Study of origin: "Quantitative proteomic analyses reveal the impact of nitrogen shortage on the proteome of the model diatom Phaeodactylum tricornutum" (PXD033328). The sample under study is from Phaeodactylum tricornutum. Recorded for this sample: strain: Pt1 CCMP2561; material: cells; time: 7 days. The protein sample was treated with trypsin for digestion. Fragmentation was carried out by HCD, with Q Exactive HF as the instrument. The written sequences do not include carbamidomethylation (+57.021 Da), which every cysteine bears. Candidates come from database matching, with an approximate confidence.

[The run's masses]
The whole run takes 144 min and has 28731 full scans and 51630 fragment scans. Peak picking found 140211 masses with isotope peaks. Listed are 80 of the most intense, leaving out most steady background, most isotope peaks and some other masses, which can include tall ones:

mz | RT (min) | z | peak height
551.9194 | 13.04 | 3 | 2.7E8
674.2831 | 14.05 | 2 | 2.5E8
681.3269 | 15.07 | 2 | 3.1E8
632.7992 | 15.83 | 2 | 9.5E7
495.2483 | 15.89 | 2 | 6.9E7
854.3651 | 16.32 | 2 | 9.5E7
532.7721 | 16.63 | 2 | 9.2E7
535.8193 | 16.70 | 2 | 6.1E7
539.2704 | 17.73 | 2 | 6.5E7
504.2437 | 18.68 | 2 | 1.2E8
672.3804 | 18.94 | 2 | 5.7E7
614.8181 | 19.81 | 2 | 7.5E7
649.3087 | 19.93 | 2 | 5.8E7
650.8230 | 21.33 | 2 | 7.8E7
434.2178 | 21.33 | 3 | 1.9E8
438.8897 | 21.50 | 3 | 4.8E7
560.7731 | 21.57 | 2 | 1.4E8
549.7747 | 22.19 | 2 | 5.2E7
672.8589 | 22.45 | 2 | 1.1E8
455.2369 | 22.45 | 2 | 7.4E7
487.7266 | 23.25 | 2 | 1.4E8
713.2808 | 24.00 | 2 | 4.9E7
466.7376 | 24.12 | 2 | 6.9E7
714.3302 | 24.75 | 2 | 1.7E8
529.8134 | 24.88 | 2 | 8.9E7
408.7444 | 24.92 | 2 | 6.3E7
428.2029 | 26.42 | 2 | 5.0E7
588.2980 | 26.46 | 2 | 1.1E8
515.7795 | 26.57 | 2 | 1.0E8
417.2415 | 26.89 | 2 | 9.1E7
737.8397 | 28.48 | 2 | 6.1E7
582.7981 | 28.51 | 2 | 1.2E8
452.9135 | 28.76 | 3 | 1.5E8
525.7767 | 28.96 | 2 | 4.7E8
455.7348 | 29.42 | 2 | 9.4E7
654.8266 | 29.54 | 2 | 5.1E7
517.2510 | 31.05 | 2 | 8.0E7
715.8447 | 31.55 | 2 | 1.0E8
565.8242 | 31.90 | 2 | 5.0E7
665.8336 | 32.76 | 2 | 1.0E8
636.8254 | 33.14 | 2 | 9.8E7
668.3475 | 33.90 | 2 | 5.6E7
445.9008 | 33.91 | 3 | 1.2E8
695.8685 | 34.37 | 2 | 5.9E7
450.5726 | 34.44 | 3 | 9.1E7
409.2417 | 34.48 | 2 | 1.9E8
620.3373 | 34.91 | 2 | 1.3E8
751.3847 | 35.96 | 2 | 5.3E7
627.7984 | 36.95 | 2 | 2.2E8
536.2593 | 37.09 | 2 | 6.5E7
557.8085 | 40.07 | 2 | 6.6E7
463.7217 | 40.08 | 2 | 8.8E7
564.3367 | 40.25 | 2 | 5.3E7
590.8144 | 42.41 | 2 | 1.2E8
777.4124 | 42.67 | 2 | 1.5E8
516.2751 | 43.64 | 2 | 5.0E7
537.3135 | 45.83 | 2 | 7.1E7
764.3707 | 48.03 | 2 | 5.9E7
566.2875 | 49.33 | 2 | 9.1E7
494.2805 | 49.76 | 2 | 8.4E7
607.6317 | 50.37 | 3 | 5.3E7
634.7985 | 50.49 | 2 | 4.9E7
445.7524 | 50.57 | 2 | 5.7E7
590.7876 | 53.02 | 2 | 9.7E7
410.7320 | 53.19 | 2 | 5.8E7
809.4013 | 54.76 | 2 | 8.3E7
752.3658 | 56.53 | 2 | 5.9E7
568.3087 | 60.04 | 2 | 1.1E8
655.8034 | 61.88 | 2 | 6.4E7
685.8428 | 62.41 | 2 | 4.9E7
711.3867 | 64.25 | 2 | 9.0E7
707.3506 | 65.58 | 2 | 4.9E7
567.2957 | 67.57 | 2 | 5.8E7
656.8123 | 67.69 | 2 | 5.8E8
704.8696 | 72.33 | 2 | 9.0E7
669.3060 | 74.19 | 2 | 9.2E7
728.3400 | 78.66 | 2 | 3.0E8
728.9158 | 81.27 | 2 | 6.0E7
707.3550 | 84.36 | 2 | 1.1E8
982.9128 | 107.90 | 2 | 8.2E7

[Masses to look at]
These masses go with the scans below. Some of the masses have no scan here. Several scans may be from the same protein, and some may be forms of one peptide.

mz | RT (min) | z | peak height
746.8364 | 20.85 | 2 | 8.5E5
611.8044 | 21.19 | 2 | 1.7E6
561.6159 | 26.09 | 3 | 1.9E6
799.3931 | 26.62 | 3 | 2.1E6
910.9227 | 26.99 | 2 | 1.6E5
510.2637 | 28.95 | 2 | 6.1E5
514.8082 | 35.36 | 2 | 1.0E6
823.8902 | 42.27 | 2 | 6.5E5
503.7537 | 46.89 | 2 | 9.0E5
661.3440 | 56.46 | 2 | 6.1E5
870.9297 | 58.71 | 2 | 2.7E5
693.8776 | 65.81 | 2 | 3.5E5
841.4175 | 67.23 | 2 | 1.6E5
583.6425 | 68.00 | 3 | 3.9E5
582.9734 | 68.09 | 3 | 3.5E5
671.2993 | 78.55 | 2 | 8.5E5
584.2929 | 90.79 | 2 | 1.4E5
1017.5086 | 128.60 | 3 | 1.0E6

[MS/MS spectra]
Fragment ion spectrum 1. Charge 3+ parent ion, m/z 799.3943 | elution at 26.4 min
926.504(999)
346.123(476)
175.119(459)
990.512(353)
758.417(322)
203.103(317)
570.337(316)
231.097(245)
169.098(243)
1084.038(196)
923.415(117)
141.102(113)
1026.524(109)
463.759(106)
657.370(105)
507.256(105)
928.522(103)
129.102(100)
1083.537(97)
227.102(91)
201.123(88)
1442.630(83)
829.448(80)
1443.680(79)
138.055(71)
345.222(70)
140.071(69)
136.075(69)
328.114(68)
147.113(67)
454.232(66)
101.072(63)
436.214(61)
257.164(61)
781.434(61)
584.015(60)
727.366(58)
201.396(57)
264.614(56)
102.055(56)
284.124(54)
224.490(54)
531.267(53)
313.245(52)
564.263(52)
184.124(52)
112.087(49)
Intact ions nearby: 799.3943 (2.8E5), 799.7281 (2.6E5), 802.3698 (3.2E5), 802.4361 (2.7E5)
Fragment annotation: {"imm. Q": 101.072, "imm. E": 102.055, "imm. R-NH3": 112.087, "AP-CO internal": 141.102, "AP internal": 169.098, "y(1)": 175.119, "a(2)": 203.103, "PE internal": 227.102, "b(2)": 231.097, "y(2)-NH3": 257.164, "DAP internal": 284.124, "b(3)-H2O": 328.114, "y(3)": 345.222, "b(3)": 346.123, "PATSP internal": 454.232, "y(9)²⁺": 463.759, "y(5)": 570.337, "y(6)": 657.370, "y(7)": 758.417, "y(8)": 829.448, "y(9)": 926.504, "y(18)²⁺": 990.512, "y(20)²⁺": 1083.537, "y(20)²⁺ isotope": 1084.038}
Matches:
1. TEDAPEAQREETIPATSPQAVR | highly likely
Source protein: Transmembrane protein (PTTT1_LOCUS33688, A0A8J9X903)

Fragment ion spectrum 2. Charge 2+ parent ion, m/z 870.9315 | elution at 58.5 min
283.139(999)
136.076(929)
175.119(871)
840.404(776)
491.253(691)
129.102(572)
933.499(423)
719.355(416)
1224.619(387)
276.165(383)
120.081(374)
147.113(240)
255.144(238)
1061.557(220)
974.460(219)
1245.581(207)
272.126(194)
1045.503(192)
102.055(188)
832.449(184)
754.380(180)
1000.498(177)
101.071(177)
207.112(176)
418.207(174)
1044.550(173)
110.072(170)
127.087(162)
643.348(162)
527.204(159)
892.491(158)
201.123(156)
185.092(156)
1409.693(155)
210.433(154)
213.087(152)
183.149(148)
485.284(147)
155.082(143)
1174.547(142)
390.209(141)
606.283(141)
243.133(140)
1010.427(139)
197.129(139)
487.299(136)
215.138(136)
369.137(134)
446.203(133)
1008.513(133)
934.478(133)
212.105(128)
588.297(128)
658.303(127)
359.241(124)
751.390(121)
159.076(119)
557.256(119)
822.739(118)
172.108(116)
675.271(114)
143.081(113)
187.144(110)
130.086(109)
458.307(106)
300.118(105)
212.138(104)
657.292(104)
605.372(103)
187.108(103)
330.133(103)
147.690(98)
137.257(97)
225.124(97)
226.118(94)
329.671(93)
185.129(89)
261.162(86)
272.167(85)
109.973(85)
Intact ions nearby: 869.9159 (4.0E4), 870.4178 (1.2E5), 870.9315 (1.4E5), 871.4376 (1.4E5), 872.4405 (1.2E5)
Fragment annotation: {"imm. Q": 101.071, "imm. Y": 136.076, "y(1)": 175.119, "a(2)": 207.112, "PGQ internal": 283.139, "y(4)": 390.209, "YPGQ internal": 446.203, "y(5)": 491.253, "y(6)": 606.283, "y(8)": 832.449, "y(9)": 933.499, "y(10)": 1061.557, "y(11)": 1224.619, "y(13)": 1409.693}
Matches:
1. AYPGQYQTLLDTGTGR | almost certain
Source protein: DUF1995 domain-containing protein (PHATR_44212, B5Y5Q7)

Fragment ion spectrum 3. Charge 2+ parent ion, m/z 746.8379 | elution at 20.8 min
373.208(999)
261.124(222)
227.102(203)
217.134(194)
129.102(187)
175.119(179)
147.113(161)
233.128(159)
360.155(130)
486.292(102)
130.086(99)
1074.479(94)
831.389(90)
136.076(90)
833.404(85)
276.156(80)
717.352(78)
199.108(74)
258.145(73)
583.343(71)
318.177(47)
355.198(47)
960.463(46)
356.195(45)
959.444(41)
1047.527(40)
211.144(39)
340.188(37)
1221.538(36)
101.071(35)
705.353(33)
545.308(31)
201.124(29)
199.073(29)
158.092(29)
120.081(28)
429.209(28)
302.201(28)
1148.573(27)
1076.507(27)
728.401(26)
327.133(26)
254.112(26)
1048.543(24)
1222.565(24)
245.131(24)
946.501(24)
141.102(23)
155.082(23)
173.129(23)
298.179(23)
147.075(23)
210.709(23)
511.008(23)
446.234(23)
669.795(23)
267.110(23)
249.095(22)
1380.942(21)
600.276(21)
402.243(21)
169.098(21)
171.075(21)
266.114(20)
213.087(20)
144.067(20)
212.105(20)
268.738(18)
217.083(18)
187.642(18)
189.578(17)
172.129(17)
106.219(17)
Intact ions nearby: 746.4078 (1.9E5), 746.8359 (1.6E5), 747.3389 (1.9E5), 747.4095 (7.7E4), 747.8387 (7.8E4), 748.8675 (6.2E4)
Fragment annotation: {"imm. Q": 101.071, "imm. F": 120.081, "y(1)-H2O": 129.102, "y(1)-NH3": 130.086, "a(2)": 147.075, "y(1)": 147.113, "b(3)-H2O": 254.112, "y(3)": 318.177, "y(4)-NH3": 429.209, "y(4)": 446.234, "y(5)": 545.308, "y(7)": 717.352, "y(8)": 831.389, "y(10)": 959.444, "y(11)": 1074.479, "y(12)": 1221.538}
Matches:
1. SSPFDGANGDVQGNK | almost certain
Source protein: Transmembrane protein (PTTT1_LOCUS33688, A0A8J9X903)

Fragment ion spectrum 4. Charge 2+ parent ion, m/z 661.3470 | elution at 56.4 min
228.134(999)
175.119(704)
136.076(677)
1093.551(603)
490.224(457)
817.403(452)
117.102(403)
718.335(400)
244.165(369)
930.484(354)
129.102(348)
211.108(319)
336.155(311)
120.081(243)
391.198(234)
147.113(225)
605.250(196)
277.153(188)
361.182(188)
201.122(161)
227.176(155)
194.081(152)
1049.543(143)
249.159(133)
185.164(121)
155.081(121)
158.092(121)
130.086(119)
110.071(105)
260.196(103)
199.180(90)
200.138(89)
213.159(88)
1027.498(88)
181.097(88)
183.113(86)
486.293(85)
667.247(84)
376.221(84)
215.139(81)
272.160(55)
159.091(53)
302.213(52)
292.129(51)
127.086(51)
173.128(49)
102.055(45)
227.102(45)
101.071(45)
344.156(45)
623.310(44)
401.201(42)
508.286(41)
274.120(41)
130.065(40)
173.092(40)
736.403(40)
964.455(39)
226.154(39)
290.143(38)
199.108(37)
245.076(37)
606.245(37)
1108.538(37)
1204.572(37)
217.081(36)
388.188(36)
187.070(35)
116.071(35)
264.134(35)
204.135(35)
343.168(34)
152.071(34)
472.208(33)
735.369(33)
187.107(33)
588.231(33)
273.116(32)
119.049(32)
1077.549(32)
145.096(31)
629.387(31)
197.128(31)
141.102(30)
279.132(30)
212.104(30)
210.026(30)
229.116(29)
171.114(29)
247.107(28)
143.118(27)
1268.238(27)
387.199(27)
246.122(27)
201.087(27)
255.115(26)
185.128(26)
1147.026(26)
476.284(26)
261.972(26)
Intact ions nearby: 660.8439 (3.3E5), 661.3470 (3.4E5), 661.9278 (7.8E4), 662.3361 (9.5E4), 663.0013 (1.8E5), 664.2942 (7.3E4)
Fragment annotation: {"imm. Q": 101.071, "imm. E": 102.055, "imm. Y": 136.076, "y(1)-NH3": 158.092, "EA-CO internal": 173.092, "y(1)": 175.119, "LV-CO internal": 185.164, "AD internal": 187.070, "a(2)": 200.138, "EA internal": 201.087, "LD-CO internal": 201.122, "b(2)-NH3": 211.108, "LV internal": 213.159, "DE-CO internal": 217.081, "b(2)": 228.134, "LD internal": 229.116, "DE internal": 245.076, "YL-CO internal": 249.159, "QY-CO internal": 264.134, "y(2)-NH3": 273.116, "YL internal": 277.153, "y(2)": 290.143, "QY internal": 292.129, "y(3)-H2O": 343.168, "y(3)-NH3": 344.156, "y(3)": 361.182, "YLV internal": 376.221, "b(3)": 391.198, "y(4)": 490.224, "y(5)-NH3": 588.231, "y(5)": 605.250, "y(6)": 718.335, "y(7)": 817.403, "y(8)": 930.484, "y(9)": 1093.551, "y(10)-NH3": 1204.572}
Matches:
1. VQYLVLDEADR isolated at M+1 | almost certain
Source protein: RNA helicase (PHATRDRAFT_bd920, B7S475)

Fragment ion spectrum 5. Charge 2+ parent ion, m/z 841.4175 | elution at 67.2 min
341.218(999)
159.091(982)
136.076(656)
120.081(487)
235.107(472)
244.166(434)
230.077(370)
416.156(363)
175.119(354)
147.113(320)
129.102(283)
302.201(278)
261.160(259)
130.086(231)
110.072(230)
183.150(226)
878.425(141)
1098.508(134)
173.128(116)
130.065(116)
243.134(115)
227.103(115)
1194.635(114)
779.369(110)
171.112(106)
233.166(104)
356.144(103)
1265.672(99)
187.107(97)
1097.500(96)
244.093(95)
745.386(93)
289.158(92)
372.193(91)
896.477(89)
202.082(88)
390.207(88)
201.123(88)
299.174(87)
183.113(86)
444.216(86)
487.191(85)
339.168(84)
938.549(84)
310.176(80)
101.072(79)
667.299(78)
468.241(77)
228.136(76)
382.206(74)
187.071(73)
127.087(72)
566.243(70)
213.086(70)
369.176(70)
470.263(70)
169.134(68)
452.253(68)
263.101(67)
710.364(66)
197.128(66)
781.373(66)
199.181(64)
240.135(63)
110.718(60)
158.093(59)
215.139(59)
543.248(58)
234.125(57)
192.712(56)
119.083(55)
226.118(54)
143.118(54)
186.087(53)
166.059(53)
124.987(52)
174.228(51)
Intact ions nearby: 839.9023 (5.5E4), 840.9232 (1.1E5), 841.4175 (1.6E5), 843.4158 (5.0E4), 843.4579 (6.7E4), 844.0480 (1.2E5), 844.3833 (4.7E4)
Fragment annotation: {"imm. Q": 101.072, "y(1)-H2O": 129.102, "y(1)-NH3": 130.086, "y(1)": 147.113, "imm. W": 159.091, "a(2)": 202.082, "b(2)": 230.077, "y(2)": 244.166, "y(3)": 341.218, "b(3)": 416.156, "y(4)-H2O": 452.253, "LQEP internal": 468.241, "y(4)": 470.263, "b(4)": 487.191, "y(8)": 896.477, "y(11)": 1194.635, "y(12)": 1265.672}
Matches:
1. NDWAGIQNALQEPPK isolated at M+1 | almost certain
Source protein: Uncharacterized protein (PHATRDRAFT_42891, B7FPY0)

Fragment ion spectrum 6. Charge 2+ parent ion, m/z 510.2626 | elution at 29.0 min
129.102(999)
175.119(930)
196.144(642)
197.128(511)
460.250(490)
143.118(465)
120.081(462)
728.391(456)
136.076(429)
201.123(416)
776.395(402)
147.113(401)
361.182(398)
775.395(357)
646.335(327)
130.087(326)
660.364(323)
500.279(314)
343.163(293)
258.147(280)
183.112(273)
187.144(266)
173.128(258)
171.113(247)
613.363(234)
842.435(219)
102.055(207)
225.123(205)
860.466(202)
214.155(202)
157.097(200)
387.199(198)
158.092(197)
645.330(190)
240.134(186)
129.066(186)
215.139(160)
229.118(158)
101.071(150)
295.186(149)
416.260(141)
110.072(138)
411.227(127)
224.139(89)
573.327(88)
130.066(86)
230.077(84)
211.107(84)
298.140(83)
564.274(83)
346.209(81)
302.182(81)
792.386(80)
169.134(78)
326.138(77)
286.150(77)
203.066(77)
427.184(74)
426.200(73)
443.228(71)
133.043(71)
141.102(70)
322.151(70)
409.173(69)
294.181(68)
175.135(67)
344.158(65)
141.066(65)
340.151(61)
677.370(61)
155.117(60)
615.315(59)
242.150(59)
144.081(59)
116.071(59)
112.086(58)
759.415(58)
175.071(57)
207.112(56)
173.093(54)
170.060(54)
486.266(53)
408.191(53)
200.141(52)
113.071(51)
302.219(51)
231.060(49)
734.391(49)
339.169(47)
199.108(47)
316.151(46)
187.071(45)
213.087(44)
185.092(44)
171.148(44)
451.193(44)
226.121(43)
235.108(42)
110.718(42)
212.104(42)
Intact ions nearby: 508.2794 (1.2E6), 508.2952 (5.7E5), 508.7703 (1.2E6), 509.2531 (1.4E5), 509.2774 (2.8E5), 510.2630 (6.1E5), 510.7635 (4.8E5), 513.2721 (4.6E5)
Fragment annotation: {"imm. E": 102.055, "imm. R-NH3": 112.086, "y(1)-NH3": 158.092, "y(1)": 175.119, "a(2)": 200.141, "b(2)-NH3": 211.107, "y(2)": 322.151, "b(3)-NH3": 326.138, "b(3)": 343.163, "y(3)-CH4SO": 387.199, "y(3)": 451.193, "y(4)-CH4SO": 500.279, "y(4)": 564.274, "y(5)-CH4SO": 613.363, "y(5)": 677.370, "y(6)-CH4SO": 728.391, "y(6)": 792.386, "y(7)-CH4SO": 842.435}
Matches:
1. LNDLIEM[+15.9949]R | highly likely
Source protein: RNA helicase (PHATRDRAFT_bd920, B7S475)

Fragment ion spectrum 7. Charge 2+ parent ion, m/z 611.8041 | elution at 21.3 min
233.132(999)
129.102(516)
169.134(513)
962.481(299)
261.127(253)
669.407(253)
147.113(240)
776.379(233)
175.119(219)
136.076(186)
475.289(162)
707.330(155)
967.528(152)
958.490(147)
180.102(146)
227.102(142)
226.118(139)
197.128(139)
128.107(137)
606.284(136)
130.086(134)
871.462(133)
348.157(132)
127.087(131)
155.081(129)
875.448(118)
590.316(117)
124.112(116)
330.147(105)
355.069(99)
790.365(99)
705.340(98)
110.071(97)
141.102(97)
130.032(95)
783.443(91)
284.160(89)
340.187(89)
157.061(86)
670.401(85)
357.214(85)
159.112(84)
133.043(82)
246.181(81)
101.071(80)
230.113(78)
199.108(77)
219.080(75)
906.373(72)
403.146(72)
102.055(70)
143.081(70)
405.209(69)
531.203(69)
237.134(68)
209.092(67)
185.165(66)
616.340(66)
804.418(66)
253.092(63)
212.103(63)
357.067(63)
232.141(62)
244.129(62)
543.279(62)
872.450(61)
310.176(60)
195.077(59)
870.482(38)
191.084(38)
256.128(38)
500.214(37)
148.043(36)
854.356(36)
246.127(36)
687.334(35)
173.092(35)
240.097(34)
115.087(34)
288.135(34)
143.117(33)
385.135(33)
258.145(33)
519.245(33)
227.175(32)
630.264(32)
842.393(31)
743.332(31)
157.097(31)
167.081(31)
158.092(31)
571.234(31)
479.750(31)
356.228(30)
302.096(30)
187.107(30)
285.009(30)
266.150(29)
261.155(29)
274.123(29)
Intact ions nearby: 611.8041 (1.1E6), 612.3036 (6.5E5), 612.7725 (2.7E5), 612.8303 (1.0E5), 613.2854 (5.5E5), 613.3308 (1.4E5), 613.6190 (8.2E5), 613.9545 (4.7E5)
Fragment annotation: {"imm. Q": 101.071, "y(1)-H2O": 129.102, "y(1)-NH3": 130.086, "y(1)": 147.113, "b(2)-CH4SO": 197.128, "a(2)": 233.132, "y(2)": 246.181, "SVA internal": 258.145, "b(2)": 261.127, "b(3)-CH4SO": 284.160, "ADD internal": 302.096, "b(3)-H2O": 330.147, "b(3)": 348.157, "y(3)-H2O": 356.228, "y(3)-NH3": 357.214, "ADDT internal": 403.146, "y(4)": 475.289, "y(5)": 590.316, "y(6)-H2O": 687.334, "y(6)": 705.340, "y(7)": 776.379, "y(8)": 875.448, "y(9)": 962.481}
Matches:
1. M[+15.9949]ISVADDTQVK | almost certain
Source protein: Uncharacterized protein (Rab2, B7G5M5)

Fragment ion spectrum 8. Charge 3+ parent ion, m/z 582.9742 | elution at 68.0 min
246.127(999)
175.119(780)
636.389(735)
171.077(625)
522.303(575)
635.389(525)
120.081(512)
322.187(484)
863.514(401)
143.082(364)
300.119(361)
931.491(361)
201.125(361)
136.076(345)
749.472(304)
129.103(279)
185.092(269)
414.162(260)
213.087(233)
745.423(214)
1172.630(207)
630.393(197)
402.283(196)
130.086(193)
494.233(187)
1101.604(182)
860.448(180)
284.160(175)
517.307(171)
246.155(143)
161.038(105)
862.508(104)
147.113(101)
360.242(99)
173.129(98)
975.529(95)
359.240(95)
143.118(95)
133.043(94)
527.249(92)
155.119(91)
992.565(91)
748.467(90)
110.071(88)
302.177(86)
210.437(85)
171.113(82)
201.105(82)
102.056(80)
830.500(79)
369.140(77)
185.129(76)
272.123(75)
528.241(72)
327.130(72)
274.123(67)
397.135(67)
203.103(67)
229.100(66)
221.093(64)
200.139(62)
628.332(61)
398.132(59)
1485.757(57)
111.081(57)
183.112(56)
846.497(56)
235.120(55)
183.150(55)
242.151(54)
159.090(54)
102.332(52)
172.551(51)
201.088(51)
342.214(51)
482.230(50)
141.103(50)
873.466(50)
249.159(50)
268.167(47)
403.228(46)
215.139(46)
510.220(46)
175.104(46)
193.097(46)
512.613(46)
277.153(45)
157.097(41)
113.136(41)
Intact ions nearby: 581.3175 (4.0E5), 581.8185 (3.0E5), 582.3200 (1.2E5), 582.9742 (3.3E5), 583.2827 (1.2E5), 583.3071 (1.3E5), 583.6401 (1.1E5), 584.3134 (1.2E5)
Fragment annotation: {"a(1)": 133.043, "y(1)": 175.119, "AGL internal": 242.151, "a(2)": 246.127, "b(2)": 274.123, "y(3)": 402.283, "y(4)": 517.307, "y(5)": 630.393, "y(6)": 745.423, "y(7)": 860.448, "y(8)": 931.491, "y(11)": 1172.630}
Matches:
1. CITTVAGLADDLDVKR | almost certain
Source protein: SUI1 domain-containing protein (PTTT1_LOCUS12982, A0A8J9S3A0)

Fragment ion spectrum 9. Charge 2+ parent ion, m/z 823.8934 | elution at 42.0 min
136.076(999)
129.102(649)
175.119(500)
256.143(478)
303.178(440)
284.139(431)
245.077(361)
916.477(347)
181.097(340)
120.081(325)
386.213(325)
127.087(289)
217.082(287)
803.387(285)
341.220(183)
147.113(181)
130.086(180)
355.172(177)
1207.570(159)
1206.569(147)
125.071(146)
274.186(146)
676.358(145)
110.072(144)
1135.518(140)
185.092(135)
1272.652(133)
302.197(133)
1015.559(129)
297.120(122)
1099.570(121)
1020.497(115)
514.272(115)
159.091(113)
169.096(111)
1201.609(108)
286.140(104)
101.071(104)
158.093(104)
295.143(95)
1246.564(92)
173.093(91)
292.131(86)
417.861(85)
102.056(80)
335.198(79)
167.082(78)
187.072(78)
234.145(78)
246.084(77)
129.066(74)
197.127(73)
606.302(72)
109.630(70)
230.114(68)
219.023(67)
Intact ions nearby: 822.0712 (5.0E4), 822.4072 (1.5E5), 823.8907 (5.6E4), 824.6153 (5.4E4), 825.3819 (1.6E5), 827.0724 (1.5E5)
Fragment annotation: {"imm. Q": 101.071, "imm. E": 102.056, "y(1)-NH3": 158.093, "y(1)": 175.119, "a(2)": 217.082, "b(2)": 245.077, "GEV internal": 286.140, "y(2)": 303.178, "VIQ internal": 341.220, "y(7)": 803.387, "y(8)": 916.477, "y(9)": 1015.559, "y(11)": 1201.609, "y(12)": 1272.652}
Matches:
1. DEEAGEVIQLSGDQR isolated at M+1 | almost certain
Source protein: SUI1 domain-containing protein (PTTT1_LOCUS12982, A0A8J9S3A0)

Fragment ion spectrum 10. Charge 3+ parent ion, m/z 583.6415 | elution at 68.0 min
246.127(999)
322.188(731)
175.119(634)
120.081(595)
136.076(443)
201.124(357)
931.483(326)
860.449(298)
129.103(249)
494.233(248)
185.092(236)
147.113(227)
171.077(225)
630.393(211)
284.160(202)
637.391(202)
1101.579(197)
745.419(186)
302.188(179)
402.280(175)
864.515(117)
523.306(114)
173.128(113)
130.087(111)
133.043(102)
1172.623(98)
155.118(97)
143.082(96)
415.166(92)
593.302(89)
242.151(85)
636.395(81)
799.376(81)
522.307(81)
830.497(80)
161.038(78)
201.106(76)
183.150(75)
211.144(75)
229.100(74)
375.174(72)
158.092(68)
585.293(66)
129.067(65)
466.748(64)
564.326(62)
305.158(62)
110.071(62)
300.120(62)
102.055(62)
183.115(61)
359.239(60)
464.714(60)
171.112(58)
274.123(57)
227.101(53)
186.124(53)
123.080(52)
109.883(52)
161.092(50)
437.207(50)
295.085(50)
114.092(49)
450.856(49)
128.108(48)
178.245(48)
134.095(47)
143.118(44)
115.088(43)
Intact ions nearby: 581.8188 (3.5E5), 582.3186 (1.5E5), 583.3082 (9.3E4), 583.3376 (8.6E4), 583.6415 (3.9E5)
Fragment annotation: {"a(1)": 133.043, "y(1)-NH3": 158.092, "y(1)": 175.119, "AGL internal": 242.151, "a(2)": 246.127, "b(2)": 274.123, "b(3)": 375.174, "y(3)": 402.280, "y(5)": 630.393, "y(6)": 745.419, "y(7)": 860.449, "y(8)": 931.483, "y(10)": 1101.579, "y(11)": 1172.623}
Matches:
1. CITTVAGLADDLDVKR isolated at M+2 | almost certain
Source protein: SUI1 domain-containing protein (PTTT1_LOCUS12982, A0A8J9S3A0)

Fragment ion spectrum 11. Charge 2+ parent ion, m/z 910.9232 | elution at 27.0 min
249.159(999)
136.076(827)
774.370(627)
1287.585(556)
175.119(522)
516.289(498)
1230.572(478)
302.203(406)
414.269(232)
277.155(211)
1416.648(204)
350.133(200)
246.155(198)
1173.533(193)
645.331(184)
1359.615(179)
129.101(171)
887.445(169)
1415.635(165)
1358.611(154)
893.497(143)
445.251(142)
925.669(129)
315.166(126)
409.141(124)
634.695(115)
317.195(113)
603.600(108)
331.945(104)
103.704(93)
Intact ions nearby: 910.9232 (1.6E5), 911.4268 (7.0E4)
Fragment annotation: {"imm. Y": 136.076, "y(1)": 175.119, "y(2)": 246.155, "a(2)": 249.159, "b(2)": 277.155, "y(3)": 317.195, "YEG internal": 350.133, "y(4)": 445.251, "y(5)": 516.289, "y(6)": 645.331, "y(7)": 774.370, "y(8)": 887.445, "y(11)": 1173.533, "y(12)": 1230.572, "y(13)": 1287.585, "y(14)": 1358.611, "y(14) isotope": 1359.615, "y(15)": 1415.635, "y(15) isotope": 1416.648}
Matches:
1. LYEGAGGGDNIEEAQAAR | almost certain
Source protein: valine--tRNA ligase (PHATRDRAFT_21513, B7G3Y1)

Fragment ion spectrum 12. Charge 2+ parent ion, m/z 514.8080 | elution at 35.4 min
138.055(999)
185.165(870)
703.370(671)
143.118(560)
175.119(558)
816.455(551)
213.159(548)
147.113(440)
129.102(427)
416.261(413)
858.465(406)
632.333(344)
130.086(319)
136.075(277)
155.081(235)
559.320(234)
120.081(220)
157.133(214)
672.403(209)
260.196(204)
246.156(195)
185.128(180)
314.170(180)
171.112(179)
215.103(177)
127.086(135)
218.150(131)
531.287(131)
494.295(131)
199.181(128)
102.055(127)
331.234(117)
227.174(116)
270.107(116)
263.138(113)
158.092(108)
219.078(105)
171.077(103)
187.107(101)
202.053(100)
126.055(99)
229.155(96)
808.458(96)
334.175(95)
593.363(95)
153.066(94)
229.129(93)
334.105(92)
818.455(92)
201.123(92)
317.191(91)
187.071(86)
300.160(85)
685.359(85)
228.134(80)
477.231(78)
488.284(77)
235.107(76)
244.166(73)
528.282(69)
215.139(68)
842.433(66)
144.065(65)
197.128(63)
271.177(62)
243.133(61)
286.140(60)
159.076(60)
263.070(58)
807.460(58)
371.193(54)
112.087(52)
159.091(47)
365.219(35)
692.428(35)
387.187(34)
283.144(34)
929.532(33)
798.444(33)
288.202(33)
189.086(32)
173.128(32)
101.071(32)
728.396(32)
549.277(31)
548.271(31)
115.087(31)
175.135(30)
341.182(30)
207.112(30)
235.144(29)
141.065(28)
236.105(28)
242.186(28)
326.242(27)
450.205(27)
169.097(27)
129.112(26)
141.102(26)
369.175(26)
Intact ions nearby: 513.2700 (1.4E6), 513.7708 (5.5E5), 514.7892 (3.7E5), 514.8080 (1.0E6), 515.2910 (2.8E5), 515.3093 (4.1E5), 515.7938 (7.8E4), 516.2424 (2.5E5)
Fragment annotation: {"imm. R-NH3": 112.087, "imm. R": 129.112, "y(1)-NH3": 158.092, "y(1)": 175.119, "a(2)": 185.165, "b(2)": 213.159, "y(2)-NH3": 229.129, "y(2)": 246.156, "DVA internal": 286.140, "y(3)": 317.191, "b(3)": 326.242, "ATDV internal": 387.187, "y(4)": 416.261, "y(5)": 531.287, "y(6)": 632.333, "y(7)-H2O": 685.359, "y(7)": 703.370, "y(8)-H2O": 798.444, "y(8)": 816.455, "y(9)": 929.532}
Matches:
1. VLIATDVAAR | almost certain
Source protein: RNA helicase (PHATRDRAFT_bd920, B7S475)

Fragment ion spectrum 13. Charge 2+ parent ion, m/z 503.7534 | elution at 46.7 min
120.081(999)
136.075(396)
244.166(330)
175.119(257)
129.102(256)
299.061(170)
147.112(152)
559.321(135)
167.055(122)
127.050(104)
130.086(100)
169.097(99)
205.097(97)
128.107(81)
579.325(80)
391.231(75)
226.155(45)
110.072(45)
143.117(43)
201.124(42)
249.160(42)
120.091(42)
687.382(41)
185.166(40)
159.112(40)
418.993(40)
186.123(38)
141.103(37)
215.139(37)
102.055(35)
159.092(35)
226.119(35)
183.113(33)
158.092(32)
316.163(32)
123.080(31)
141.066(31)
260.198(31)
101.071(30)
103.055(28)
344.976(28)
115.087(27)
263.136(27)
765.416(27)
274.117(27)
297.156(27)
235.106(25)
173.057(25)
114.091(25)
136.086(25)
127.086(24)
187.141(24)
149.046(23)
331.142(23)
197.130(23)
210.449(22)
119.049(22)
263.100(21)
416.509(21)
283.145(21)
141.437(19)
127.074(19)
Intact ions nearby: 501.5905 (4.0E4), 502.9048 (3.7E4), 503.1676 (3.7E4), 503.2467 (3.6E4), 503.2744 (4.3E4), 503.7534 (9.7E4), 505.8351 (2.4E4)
Fragment annotation: {"imm. F": 120.081, "y(1)-H2O": 129.102, "y(1)-NH3": 130.086, "y(1)": 147.112, "b(2)": 173.057, "GAP internal": 226.119, "y(2)-H2O": 226.155, "y(2)": 244.166, "GAPA internal": 297.156, "PAF internal": 316.163, "y(3)": 391.231, "y(5)": 559.321, "y(7)": 687.382}
Matches:
1. GDFGAPAFPK | highly likely
Source protein: DUF1995 domain-containing protein (PHATR_44212, B5Y5Q7)

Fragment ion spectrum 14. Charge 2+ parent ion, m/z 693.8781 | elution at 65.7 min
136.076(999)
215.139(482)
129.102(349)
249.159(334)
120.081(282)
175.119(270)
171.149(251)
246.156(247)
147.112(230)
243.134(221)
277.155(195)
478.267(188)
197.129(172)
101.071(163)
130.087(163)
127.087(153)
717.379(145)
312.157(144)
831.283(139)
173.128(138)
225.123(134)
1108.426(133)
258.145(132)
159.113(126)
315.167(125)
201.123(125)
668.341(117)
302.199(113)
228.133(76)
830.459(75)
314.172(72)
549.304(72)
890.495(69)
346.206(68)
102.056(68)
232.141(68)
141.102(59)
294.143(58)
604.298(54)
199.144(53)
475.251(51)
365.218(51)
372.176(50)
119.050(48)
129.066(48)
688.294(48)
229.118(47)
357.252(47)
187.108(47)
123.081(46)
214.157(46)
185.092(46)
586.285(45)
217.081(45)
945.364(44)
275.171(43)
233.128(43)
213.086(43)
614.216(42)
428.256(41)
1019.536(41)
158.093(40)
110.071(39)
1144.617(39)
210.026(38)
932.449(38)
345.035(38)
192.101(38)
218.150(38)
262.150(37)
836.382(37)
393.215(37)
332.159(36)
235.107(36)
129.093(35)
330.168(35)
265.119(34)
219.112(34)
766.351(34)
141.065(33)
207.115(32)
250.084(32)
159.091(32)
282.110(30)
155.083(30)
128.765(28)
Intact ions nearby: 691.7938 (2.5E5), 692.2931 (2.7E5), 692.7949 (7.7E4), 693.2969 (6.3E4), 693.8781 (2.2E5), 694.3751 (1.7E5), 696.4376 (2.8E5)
Fragment annotation: {"imm. Q": 101.071, "a(1)": 102.056, "y(1)-H2O": 129.102, "y(1)-NH3": 130.087, "y(1)": 147.112, "a(2)": 215.139, "b(2)-H2O": 225.123, "b(2)": 243.134, "y(2)-NH3": 258.145, "y(2)": 275.171, "b(3)-H2O": 312.157, "SVQ internal": 315.167, "b(3)": 330.168, "y(3)": 346.206, "LEE internal": 372.176, "y(4)": 475.251, "y(5)-H2O": 586.285, "y(5)": 604.298, "y(6)": 717.379, "y(7)": 830.459, "y(10)": 1144.617}
Matches:
1. ELSVQILEEAQK | almost certain
Source protein: RNA helicase (PHATRDRAFT_bd920, B7S475)

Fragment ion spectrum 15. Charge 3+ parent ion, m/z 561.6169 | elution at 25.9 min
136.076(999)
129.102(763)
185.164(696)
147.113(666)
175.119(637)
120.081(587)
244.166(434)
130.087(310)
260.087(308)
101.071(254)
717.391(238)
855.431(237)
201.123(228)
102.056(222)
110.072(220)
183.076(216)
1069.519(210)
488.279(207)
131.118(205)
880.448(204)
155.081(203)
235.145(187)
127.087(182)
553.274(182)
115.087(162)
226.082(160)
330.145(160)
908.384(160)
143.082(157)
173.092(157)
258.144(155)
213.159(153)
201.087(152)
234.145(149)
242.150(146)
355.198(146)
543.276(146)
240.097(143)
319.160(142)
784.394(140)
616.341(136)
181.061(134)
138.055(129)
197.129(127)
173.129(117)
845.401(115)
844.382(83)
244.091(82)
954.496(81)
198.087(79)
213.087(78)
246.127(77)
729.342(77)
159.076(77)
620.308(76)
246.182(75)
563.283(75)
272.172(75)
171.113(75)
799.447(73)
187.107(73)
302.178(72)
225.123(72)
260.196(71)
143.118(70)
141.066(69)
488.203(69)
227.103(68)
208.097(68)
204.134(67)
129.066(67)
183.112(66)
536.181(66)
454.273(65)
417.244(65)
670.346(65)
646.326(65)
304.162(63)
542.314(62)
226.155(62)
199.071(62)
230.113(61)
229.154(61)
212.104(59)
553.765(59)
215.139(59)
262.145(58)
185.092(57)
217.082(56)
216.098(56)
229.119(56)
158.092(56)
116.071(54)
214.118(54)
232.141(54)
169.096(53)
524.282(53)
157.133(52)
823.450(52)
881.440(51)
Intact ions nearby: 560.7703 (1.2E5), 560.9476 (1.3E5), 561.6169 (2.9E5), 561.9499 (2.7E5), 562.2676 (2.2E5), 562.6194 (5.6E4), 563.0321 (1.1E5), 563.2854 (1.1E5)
Fragment annotation: {"imm. Q": 101.071, "imm. E": 102.056, "imm. H": 110.072, "y(1)-H2O": 129.102, "y(1)-NH3": 130.087, "y(1)": 147.113, "b(2)-NH3": 225.123, "b(2)": 242.150, "y(2)": 260.196, "y(4)": 454.273, "y(5)-NH3": 524.282, "y(6)": 670.346, "b(7)": 729.342, "y(7)": 784.394, "y(8)": 855.431, "b(9)-H2O": 881.440, "y(9)": 954.496, "y(10)": 1069.519}
Matches:
1. IQSGDIDVANESHGIK | almost certain
Source protein: Uncharacterized protein (Rab2, B7G5M5)
Further peaks fit a co-eluting peptide: QDYTQALER/2 at m/z 562.27, with y(1) 175.119, b(2) 244.091, y(2) 304.162, y(3) 417.244, y(4) 488.279, y(5) 616.341, y(6) 717.391, y(7) 880.448

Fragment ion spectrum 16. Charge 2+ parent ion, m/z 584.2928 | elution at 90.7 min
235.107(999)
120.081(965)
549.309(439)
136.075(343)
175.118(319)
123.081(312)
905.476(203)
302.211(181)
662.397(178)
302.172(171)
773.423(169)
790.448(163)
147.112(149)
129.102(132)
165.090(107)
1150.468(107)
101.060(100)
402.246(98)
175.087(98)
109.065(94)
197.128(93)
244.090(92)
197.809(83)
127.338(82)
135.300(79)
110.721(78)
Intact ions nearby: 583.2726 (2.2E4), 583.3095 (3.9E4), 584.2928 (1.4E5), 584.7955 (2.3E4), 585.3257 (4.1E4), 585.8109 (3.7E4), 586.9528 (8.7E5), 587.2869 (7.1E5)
Fragment annotation: {"imm. F": 120.081, "y(1)": 175.118, "a(2)": 235.107, "DQ internal": 244.090, "y(3)": 402.246, "y(4)": 549.309, "y(5)": 662.397, "y(6)-NH3": 773.423, "y(6)": 790.448, "y(7)": 905.476}
Matches:
1. DFDQIFNIR | almost certain
Source protein: Protein kinase domain-containing protein (PTTT1_LOCUS3039, A0A8J9WYT5)

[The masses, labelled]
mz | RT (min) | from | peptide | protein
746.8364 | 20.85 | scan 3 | SSPFDGANGDVQGNK | Transmembrane protein (A0A8J9X903)
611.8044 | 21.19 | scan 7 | M[+15.9949]ISVADDTQVK | Rab2
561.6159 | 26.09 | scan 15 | IQSGDIDVANESHGIK | Rab2
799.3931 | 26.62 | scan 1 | TEDAPEAQREETIPATSPQAVR | Transmembrane protein (A0A8J9X903)
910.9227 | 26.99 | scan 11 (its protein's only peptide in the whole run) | LYEGAGGGDNIEEAQAAR | valine--tRNA ligase (B7G3Y1) (rests on one peptide)
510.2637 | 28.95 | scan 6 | LNDLIEM[+15.9949]R | RNA helicase (B7S475)
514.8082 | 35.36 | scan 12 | VLIATDVAAR | RNA helicase (B7S475)
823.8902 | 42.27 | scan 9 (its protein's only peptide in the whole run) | DEEAGEVIQLSGDQR isolated at M+1 | SUI1 domain-containing protein (A0A8J9S3A0) (rests on one peptide)
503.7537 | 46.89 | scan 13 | GDFGAPAFPK | DUF1995 domain-containing protein (B5Y5Q7)
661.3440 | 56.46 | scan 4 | VQYLVLDEADR isolated at M+1 | RNA helicase (B7S475)
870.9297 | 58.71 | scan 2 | AYPGQYQTLLDTGTGR | DUF1995 domain-containing protein (B5Y5Q7)
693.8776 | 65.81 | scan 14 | ELSVQILEEAQK | RNA helicase (B7S475)
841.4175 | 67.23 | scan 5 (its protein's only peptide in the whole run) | NDWAGIQNALQEPPK isolated at M+1 | Uncharacterized protein (B7FPY0) (rests on one peptide)
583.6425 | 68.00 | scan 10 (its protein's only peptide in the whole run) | CITTVAGLADDLDVKR isolated at M+2 | SUI1 domain-containing protein (A0A8J9S3A0) (rests on one peptide)
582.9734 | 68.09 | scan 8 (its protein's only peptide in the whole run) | CITTVAGLADDLDVKR | SUI1 domain-containing protein (A0A8J9S3A0) (rests on one peptide)
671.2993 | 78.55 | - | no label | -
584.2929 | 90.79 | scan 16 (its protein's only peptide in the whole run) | DFDQIFNIR | Protein kinase domain-containing protein (A0A8J9WYT5) (rests on one peptide)
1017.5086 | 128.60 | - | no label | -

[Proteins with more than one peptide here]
- Scans 1 and 3: 2 peptides of Transmembrane protein (PTTT1_LOCUS33688, A0A8J9X903). These scans cover residues 75-96 and 161-175 of its 190 residues.
- Scans 2 and 13: 2 peptides of DUF1995 domain-containing protein (PHATR_44212, B5Y5Q7). These scans cover residues 250-259 and 301-316 of its 379 residues.
- Scans 4, 6, 12 and 14: 4 peptides of RNA helicase (PHATRDRAFT_bd920, B7S475). These scans cover residues 223-234, 273-280, 287-297 and 438-447 of its 575 residues.
- Scans 7 and 15: 2 peptides of Uncharacterized protein (Rab2, B7G5M5). These scans cover residues 47-57 and 172-187 of its 210 residues.
- Scans 8, 9 and 10: 2 peptides of SUI1 domain-containing protein (PTTT1_LOCUS12982, A0A8J9S3A0). These scans cover residues 51-66 and 84-98 of its 121 residues.